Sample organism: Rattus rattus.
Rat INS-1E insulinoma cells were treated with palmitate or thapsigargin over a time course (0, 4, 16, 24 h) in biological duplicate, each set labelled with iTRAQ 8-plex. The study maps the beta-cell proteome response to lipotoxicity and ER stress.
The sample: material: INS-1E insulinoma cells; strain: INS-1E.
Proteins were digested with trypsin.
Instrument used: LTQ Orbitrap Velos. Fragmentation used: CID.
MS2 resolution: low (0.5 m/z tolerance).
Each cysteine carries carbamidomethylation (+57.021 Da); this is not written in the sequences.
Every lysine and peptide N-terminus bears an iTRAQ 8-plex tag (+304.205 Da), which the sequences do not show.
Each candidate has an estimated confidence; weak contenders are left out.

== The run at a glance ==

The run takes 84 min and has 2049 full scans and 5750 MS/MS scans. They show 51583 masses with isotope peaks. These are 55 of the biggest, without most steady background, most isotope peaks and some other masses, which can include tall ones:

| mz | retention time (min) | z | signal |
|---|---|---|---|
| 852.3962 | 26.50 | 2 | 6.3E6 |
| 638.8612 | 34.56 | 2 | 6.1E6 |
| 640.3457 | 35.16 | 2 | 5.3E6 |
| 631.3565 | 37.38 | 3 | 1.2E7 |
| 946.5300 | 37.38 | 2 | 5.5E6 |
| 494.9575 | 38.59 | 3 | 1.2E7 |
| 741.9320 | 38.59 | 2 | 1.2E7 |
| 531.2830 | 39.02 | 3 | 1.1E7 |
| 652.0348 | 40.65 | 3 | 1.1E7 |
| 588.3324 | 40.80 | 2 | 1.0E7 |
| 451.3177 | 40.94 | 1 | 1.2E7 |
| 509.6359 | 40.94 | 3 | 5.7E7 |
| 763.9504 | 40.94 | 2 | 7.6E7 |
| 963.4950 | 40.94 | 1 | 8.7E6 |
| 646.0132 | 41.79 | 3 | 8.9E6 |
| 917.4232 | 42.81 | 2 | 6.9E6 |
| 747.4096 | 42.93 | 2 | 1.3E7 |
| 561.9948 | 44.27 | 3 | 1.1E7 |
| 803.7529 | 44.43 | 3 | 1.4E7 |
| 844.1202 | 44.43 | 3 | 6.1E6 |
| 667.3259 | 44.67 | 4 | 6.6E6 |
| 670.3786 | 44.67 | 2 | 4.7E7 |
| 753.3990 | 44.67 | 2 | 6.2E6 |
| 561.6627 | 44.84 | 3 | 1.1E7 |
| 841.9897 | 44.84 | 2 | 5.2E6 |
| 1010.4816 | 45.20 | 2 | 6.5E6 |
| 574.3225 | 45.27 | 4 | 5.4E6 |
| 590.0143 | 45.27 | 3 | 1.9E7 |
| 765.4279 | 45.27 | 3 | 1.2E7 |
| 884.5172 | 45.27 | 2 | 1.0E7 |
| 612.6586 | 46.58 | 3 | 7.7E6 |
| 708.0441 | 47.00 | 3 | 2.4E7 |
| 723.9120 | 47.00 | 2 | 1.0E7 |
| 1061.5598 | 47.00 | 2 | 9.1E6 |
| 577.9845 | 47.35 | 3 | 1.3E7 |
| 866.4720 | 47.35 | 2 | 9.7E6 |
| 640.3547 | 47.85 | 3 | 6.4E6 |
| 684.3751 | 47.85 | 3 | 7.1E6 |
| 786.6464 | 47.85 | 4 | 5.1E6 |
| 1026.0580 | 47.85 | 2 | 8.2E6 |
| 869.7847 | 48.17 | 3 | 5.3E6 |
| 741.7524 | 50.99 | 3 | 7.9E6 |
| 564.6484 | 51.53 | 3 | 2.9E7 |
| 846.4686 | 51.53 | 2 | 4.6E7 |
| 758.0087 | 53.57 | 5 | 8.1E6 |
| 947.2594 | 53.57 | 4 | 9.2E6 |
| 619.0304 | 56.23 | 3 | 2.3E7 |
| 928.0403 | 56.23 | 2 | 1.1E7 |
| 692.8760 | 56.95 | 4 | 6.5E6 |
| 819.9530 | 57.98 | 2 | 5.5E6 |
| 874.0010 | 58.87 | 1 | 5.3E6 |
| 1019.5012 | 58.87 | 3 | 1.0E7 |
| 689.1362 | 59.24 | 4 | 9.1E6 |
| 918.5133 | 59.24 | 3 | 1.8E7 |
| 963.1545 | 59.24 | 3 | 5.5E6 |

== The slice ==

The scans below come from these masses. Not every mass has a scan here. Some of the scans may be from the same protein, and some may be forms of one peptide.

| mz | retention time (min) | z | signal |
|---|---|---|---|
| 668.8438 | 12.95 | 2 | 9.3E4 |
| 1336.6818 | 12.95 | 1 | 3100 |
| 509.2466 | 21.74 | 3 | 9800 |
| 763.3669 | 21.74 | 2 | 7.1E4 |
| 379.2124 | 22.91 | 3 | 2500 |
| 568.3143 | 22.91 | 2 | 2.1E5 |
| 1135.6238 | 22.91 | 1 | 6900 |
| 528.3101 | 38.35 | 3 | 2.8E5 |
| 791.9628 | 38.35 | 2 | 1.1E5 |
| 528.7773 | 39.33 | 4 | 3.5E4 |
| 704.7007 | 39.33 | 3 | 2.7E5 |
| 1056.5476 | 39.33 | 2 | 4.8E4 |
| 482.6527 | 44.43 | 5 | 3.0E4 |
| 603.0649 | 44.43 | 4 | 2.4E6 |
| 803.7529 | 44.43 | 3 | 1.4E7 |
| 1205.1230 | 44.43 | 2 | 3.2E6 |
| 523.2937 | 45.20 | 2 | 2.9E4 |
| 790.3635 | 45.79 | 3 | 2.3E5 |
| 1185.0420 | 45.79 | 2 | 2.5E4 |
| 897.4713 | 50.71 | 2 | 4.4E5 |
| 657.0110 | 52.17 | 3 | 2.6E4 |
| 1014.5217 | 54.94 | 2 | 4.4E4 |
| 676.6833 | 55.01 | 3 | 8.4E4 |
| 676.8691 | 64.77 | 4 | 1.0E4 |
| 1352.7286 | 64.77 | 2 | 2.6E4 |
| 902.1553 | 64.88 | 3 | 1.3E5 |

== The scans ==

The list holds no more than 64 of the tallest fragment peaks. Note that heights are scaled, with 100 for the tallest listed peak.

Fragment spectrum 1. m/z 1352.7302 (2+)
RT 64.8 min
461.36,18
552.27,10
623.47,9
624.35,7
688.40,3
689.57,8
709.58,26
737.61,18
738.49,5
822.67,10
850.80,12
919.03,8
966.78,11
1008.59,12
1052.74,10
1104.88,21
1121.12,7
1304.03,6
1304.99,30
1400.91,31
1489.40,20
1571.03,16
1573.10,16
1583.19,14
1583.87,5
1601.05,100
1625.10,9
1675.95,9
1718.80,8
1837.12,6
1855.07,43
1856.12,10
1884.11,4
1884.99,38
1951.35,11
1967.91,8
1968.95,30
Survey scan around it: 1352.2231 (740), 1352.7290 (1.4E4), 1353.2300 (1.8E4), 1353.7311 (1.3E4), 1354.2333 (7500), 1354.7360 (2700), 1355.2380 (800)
Candidate peptides: {"GVYIIGSSGFDSIPADLGVLYTR": "90%"}
Peak labels: 461.36 [b2], 552.27 [y4], 709.58 [a4], 737.61 [b4], 738.49 [b4 M+1], 822.67 [a5], 850.80 [b5], 919.03 [y18-H2O++], 966.78 [a7], 1104.88 [y10], 1304.99 [y12], 1400.91 [b11], 1573.10 [a13], 1583.19 [b13-H2O], 1583.87 [b13-NH3], 1601.05 [b13], 1837.12 [y18-H2O], 1855.07 [y18], 1856.12 [y18 M+1], 1884.11 [b16]

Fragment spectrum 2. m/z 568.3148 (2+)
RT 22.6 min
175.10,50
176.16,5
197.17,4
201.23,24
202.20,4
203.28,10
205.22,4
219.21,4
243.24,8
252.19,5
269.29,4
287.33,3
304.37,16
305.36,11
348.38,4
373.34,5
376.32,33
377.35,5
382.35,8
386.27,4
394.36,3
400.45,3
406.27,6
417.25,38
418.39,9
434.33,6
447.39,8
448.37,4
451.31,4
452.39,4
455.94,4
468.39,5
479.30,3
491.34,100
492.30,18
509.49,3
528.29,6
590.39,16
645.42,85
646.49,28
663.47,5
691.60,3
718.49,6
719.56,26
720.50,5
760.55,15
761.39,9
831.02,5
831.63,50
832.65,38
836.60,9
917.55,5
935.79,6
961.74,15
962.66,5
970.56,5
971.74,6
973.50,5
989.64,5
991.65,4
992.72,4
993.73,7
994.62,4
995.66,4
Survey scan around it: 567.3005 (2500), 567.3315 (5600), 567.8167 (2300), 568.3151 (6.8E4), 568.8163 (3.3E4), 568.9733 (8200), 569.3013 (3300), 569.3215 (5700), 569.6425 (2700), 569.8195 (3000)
Candidate peptides: {"ADVELER": "99%"}
Peak labels: 175.10 [y1], 304.37 [y2], 348.38 [a1], 376.32 [b1], 377.35 [b1 M+1], 417.25 [y3], 418.39 [y3 M+1], 491.34 [b2], 492.30 [b2 M+1], 528.29 [y4-H2O], 590.39 [b3], 645.42 [y5], 646.49 [y5 M+1], 719.56 [b4], 720.50 [b4 M+1], 760.55 [y6], 761.39 [y6 M+1], 961.74 [b6], 962.66 [b6 M+1]

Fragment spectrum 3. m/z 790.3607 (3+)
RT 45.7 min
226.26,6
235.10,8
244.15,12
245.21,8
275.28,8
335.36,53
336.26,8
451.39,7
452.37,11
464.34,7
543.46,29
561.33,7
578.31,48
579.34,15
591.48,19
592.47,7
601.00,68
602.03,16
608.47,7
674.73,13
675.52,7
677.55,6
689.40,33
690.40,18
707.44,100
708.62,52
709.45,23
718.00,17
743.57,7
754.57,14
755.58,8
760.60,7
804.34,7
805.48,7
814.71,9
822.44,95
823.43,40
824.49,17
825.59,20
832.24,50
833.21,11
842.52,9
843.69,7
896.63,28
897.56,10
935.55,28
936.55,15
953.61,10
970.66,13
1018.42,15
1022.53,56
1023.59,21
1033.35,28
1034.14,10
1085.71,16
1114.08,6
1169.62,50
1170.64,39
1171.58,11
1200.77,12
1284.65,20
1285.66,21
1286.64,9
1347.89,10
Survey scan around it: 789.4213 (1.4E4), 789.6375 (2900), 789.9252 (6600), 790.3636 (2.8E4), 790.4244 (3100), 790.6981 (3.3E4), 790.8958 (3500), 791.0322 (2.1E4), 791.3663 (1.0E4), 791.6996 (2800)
Candidate peptides: {"FRYAQDDFSLDENECR": "99%"}
Peak labels: 335.36 [y2], 452.37 [b1], 464.34 [y3], 543.46 [b6++], 561.33 [y4-NH3], 578.31 [y4], 579.34 [y4 M+1], 591.48 [b2-NH3], 592.47 [b2-NH3 M+1], 601.00 [b7++], 608.47 [b2], 674.73 [b8++], 689.40 [y5-H2O], 707.44 [y5], 708.62 [y5 M+1], 718.00 [b9++], 743.57 [a3], 754.57 [b3-NH3], 755.58 [b3-NH3 M+1], 804.34 [y6-H2O], 805.48 [y6-NH3], 822.44 [y6], 823.43 [y6 M+1], 825.59 [b4-NH3], 832.24 [b11++], 842.52 [b4], 896.63 [b12++], 935.55 [y7], 936.55 [y7 M+1], 953.61 [b13++ or b5-NH3], 970.66 [b5], 1018.42 [b14++], 1022.53 [y8], 1023.59 [y8 M+1], 1085.71 [b6], 1169.62 [y9], 1170.64 [y9 M+1], 1200.77 [b7], 1284.65 [y10], 1347.89 [b8]

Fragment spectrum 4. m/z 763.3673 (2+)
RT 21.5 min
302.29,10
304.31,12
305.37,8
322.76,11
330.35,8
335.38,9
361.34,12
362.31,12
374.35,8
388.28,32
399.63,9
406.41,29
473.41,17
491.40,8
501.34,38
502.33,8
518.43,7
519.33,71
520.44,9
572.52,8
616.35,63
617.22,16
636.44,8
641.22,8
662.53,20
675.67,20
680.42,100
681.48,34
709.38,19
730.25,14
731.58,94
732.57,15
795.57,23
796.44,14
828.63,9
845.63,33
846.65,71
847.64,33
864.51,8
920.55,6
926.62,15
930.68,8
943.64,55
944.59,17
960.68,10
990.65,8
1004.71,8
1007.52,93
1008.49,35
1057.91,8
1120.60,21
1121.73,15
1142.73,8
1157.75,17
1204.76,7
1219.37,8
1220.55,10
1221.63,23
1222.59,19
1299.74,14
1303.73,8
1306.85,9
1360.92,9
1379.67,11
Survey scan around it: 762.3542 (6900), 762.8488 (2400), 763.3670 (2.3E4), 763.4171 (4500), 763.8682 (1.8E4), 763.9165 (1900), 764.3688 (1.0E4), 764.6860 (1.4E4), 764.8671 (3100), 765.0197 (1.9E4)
Candidate peptides: {"TIPDDTPM[Oxidation]CR": "99%"}
Peak labels: 335.38 [y2], 406.41 [b1], 491.40 [a2], 519.33 [b2], 520.44 [b2 M+1], 616.35 [b3], 617.22 [b3 M+1], 680.42 [y5], 681.48 [y5 M+1], 731.58 [b4], 732.57 [b4 M+1], 795.57 [y6], 796.44 [y6 M+1], 828.63 [b5-H2O], 846.65 [b5], 847.64 [b5 M+1], 930.68 [b6-NH3], 1007.52 [y8], 1008.49 [y8 M+1], 1120.60 [y9], 1121.73 [y9 M+1]

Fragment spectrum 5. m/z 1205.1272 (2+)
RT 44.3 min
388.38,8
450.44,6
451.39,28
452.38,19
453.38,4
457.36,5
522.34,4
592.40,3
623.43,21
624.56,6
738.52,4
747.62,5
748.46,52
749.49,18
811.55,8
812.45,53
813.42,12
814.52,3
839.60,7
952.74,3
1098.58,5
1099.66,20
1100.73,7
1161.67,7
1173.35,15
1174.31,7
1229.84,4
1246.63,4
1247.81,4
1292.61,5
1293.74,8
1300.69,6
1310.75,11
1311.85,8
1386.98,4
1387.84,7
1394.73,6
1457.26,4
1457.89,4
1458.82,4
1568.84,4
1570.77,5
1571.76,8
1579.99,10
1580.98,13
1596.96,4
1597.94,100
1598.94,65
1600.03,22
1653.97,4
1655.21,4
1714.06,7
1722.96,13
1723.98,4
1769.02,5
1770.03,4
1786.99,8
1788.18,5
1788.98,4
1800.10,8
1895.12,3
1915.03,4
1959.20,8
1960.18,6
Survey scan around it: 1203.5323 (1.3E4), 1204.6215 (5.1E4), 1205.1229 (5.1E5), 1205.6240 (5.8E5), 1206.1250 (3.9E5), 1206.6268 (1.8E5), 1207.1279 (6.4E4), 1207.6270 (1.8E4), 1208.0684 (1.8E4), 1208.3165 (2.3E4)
Candidate peptides: {"M[Oxidation]SASDPNSSIFLTDTAK": "99%"}
Peak labels: 451.39 [y1], 452.38 [b1], 453.38 [b1 M+1], 592.40 [b3-H2O], 623.43 [y3], 624.56 [y3 M+1], 738.52 [y4], 812.45 [b5], 813.42 [b5 M+1], 839.60 [y5], 952.74 [y6], 1099.66 [y7], 1100.73 [y7 M+1], 1292.61 [b10-H2O], 1293.74 [b10-NH3], 1310.75 [b10], 1311.85 [b10 M+1], 1386.98 [y10], 1457.89 [b11], 1458.82 [b11 M+1], 1570.77 [b12], 1579.99 [y12-H2O], 1580.98 [y12-NH3], 1597.94 [y12], 1598.94 [y12 M+1], 1653.97 [b13-H2O], 1769.02 [b14-H2O], 1786.99 [b14], 1788.18 [b14 M+1], 1800.10 [y14], 1959.20 [b16], 1960.18 [b16 M+1]

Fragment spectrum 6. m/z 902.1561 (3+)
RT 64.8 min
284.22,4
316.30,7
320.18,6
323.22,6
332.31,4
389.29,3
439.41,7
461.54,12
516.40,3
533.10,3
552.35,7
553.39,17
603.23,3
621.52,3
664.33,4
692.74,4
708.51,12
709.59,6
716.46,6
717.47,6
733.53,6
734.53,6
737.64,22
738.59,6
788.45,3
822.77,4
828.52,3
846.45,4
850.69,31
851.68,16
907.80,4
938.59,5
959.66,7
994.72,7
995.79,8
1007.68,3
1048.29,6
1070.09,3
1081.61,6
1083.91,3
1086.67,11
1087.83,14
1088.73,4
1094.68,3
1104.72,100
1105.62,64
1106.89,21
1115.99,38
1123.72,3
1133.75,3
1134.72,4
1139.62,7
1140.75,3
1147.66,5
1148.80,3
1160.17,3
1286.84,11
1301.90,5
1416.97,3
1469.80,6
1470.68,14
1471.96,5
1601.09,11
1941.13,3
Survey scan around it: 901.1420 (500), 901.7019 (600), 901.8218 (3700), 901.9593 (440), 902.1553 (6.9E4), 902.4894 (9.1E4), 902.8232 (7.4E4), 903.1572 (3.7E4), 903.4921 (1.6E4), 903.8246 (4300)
The same neutral mass as scan 1, in a different charge state and at about the same time. Shared peaks include scan 1's b2, b4, b5, b13, y4 and y10.
Candidate peptides: {"GVYIIGSSGFDSIPADLGVLYTR": "99%"}
Peak labels: 439.41 [y3], 461.54 [b2], 552.35 [y4], 708.51 [y6], 737.64 [b4], 738.59 [b4 M+1], 850.69 [b5], 851.68 [b5 M+1], 907.80 [b6], 994.72 [b7], 1007.68 [y9], 1081.61 [b8], 1086.67 [y10-H2O], 1087.83 [y10-NH3], 1088.73 [y10-NH3 M+1], 1104.72 [y10], 1105.62 [y10 M+1], 1133.75 [b20++], 1286.84 [y12-H2O], 1469.80 [b12-H2O], 1601.09 [b13]

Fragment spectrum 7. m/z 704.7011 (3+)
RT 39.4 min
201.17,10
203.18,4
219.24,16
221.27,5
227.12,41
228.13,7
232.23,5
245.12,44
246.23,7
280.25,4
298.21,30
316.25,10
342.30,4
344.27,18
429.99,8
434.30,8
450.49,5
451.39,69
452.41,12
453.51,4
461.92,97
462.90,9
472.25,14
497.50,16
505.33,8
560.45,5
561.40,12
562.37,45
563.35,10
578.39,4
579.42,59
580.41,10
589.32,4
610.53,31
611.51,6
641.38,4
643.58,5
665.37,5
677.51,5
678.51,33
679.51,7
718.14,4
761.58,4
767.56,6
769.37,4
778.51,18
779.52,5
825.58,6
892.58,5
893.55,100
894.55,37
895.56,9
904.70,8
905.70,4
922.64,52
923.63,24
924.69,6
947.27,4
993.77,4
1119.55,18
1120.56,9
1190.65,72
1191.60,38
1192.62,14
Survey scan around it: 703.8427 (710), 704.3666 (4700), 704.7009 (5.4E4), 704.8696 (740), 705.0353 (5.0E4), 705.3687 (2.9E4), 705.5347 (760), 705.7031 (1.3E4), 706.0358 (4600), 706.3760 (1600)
Candidate peptides: {"EACLDPEAPM[Oxidation]VQK": "99%"}
Peak labels: 434.30 [b1], 451.39 [y1], 452.41 [y1 M+1], 461.92 [y5++], 497.50 [y6++], 505.33 [b2], 560.45 [b7++], 561.40 [y2-H2O], 579.42 [y2], 580.41 [y2 M+1], 610.53 [y8++], 665.37 [b3], 678.51 [y3], 679.51 [y3 M+1], 718.14 [b10++], 767.56 [b11++], 778.51 [b4], 779.52 [b4 M+1], 825.58 [y4], 893.55 [b5], 894.55 [b5 M+1], 922.64 [y5], 923.63 [y5 M+1], 993.77 [y6], 1119.55 [b7], 1120.56 [b7 M+1], 1190.65 [b8], 1191.60 [b8 M+1]

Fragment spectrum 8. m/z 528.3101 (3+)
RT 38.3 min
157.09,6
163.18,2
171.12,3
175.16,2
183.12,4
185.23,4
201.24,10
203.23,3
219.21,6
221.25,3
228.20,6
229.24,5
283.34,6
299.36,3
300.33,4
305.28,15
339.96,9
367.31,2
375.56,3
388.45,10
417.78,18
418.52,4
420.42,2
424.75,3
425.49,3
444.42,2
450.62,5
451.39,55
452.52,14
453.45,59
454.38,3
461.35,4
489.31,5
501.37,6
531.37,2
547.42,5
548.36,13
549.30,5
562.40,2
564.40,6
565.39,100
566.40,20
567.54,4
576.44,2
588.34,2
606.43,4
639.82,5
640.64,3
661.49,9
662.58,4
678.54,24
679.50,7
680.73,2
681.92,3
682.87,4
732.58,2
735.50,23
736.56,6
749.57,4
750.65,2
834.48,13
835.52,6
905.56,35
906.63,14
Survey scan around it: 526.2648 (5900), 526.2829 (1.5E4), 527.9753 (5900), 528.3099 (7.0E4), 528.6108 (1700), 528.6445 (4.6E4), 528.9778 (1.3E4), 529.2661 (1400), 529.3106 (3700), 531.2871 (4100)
Candidate peptides: {"M[Oxidation]LNAREPK": "95%"}
Peak labels: 451.39 [y1], 452.52 [y1 M+1], 547.42 [b2-H2O], 548.36 [y2], 549.30 [y2 M+1], 565.39 [b2], 661.49 [b3-H2O], 662.58 [b3-H2O M+1]

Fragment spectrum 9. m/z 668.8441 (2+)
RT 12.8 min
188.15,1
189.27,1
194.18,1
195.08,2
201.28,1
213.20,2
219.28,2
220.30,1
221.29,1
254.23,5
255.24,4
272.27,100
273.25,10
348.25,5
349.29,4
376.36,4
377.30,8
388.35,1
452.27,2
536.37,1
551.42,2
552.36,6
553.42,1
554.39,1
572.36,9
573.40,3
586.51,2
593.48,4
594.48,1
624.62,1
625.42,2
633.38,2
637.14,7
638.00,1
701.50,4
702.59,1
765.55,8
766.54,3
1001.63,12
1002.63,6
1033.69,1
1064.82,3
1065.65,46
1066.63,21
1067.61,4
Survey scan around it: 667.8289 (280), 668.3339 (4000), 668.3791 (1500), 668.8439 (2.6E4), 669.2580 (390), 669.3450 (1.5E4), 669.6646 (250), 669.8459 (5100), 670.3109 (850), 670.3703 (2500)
Candidate peptides: {"M[Oxidation]VVDQGDPR": "98%"}
Peak labels: 254.23 [y2-H2O], 272.27 [y2], 452.27 [b1], 551.42 [b2], 572.36 [y5], 573.40 [y5 M+1], 765.55 [b4], 766.54 [b4 M+1], 1065.65 [b7], 1066.63 [b7 M+1]

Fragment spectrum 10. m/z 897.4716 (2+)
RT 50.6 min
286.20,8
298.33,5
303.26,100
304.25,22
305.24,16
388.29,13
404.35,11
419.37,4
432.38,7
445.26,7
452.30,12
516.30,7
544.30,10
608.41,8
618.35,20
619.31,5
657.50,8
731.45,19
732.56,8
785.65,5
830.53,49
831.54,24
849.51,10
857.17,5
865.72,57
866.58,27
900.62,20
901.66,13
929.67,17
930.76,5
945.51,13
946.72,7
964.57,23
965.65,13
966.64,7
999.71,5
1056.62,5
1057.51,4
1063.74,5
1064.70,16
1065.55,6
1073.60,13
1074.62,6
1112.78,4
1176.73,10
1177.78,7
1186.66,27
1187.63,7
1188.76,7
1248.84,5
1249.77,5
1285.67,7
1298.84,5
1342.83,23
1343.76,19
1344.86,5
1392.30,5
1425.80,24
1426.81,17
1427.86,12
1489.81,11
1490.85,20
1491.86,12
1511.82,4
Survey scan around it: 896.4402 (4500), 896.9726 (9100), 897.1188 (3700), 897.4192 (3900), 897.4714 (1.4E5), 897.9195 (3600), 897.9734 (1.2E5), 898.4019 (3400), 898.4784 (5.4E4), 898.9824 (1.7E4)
Candidate peptides: {"M[Oxidation]GVIQDVLGEEQR": "99%"}
Peak labels: 286.20 [y2-NH3], 303.26 [y2], 432.38 [y3], 452.30 [b1], 544.30 [y4-NH3], 608.41 [b3], 618.35 [y5], 619.31 [y5 M+1], 731.45 [y6], 732.56 [y6 M+1], 830.53 [y7], 849.51 [b5], 945.51 [y8], 964.57 [b6], 965.65 [b6 M+1], 1056.62 [y9-NH3], 1057.51 [y9-NH3 M+1], 1063.74 [b7], 1073.60 [y9], 1074.62 [y9 M+1], 1176.73 [b8], 1177.78 [b8 M+1], 1186.66 [y10], 1187.63 [y10 M+1], 1285.67 [y11], 1342.83 [y12], 1343.76 [y12 M+1], 1491.86 [b11]

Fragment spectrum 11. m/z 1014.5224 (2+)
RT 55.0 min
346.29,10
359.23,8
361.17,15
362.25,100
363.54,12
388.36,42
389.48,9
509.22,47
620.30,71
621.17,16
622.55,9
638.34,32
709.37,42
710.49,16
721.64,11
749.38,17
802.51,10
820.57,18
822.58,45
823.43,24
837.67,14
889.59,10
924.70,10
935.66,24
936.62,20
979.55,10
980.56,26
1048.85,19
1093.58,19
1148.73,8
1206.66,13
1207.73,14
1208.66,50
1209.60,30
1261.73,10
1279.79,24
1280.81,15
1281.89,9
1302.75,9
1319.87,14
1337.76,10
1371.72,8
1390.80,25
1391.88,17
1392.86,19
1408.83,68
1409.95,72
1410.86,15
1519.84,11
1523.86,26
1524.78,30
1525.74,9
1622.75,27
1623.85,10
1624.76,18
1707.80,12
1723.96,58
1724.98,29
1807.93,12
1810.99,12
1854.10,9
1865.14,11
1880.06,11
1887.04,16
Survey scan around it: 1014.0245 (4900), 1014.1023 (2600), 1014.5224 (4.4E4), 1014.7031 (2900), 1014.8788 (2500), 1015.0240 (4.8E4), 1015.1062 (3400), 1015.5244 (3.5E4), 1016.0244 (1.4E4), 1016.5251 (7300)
Candidate peptides: {"TVDEACLLLAEYNGR": "99%"}
Peak labels: 346.29 [y3], 509.22 [y4], 620.30 [b3], 621.17 [b3 M+1], 638.34 [y5], 709.37 [y6], 710.49 [y6 M+1], 749.38 [b4], 802.51 [b5-H2O], 820.57 [b5], 822.58 [y7], 823.43 [y7 M+1], 935.66 [y8], 980.56 [b6], 1048.85 [y9], 1093.58 [b7], 1206.66 [b8], 1208.66 [y10], 1209.60 [y10 M+1], 1261.73 [y11-H2O], 1279.79 [y11], 1280.81 [y11 M+1], 1319.87 [b9], 1390.80 [b10], 1391.88 [b10 M+1], 1408.83 [y12], 1409.95 [y12 M+1], 1519.84 [b11], 1523.86 [y13], 1524.78 [y13 M+1], 1622.75 [y14], 1623.85 [y14 M+1], 1854.10 [b14]

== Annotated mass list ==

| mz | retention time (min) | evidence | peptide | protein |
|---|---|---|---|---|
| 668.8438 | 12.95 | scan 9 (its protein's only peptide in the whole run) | M[Oxidation]VVDQGDPR | Pak6 (rests on one peptide) |
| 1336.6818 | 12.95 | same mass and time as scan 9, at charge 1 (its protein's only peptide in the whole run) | M[Oxidation]VVDQGDPR | Pak6 (rests on one peptide) |
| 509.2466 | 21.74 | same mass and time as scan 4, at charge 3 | TIPDDTPM[Oxidation]CR | Rictor |
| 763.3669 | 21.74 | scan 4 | TIPDDTPM[Oxidation]CR | Rictor |
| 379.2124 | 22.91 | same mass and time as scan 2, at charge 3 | ADVELER | Rictor |
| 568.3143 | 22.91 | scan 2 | ADVELER | Rictor |
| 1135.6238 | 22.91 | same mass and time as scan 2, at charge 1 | ADVELER | Rictor |
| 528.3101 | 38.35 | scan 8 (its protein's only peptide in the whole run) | M[Oxidation]LNAREPK | Nsf (rests on one peptide) |
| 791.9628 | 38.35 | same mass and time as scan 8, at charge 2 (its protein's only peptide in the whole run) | M[Oxidation]LNAREPK | Nsf (rests on one peptide) |
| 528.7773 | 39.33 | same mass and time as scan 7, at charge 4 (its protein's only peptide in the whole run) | EACLDPEAPM[Oxidation]VQK | Cxcl1 (rests on one peptide) |
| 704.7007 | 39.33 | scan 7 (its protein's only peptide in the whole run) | EACLDPEAPM[Oxidation]VQK | Cxcl1 (rests on one peptide) |
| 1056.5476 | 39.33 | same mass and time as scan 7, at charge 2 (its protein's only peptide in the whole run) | EACLDPEAPM[Oxidation]VQK | Cxcl1 (rests on one peptide) |
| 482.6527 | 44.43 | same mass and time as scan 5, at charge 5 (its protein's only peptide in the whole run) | M[Oxidation]SASDPNSSIFLTDTAK | Wars1 (rests on one peptide) |
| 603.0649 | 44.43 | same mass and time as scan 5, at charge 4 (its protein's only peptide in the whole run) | M[Oxidation]SASDPNSSIFLTDTAK | Wars1 (rests on one peptide) |
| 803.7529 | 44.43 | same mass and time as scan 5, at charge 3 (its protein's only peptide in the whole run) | M[Oxidation]SASDPNSSIFLTDTAK | Wars1 (rests on one peptide) |
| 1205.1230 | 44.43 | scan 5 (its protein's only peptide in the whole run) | M[Oxidation]SASDPNSSIFLTDTAK | Wars1 (rests on one peptide) |
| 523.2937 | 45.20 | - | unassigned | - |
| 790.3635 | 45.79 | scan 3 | FRYAQDDFSLDENECR | Dcx |
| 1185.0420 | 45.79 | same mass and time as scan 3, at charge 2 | FRYAQDDFSLDENECR | Dcx |
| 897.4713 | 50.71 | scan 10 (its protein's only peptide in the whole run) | M[Oxidation]GVIQDVLGEEQR | Arhgap35 (rests on one peptide) |
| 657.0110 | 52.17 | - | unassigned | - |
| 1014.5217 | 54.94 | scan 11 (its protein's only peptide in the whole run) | TVDEACLLLAEYNGR | Rprd1b (rests on one peptide) |
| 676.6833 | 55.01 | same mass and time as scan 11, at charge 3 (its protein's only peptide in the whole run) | TVDEACLLLAEYNGR | Rprd1b (rests on one peptide) |
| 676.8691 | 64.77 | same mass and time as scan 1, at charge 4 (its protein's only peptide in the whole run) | GVYIIGSSGFDSIPADLGVLYTR | Sccpdh (rests on one peptide) |
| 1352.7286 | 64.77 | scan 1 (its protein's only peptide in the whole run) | GVYIIGSSGFDSIPADLGVLYTR | Sccpdh (rests on one peptide) |
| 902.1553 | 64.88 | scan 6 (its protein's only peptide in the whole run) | GVYIIGSSGFDSIPADLGVLYTR | Sccpdh (rests on one peptide) |

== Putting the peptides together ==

- Scans 2 and 4: 2 peptides of RPTOR independent companion of MTOR, complex 2 (Rictor, A0A8I5ZNG4, Rattus norvegicus). These scans cover residues 246-252 and 1625-1634 of its 1733 residues.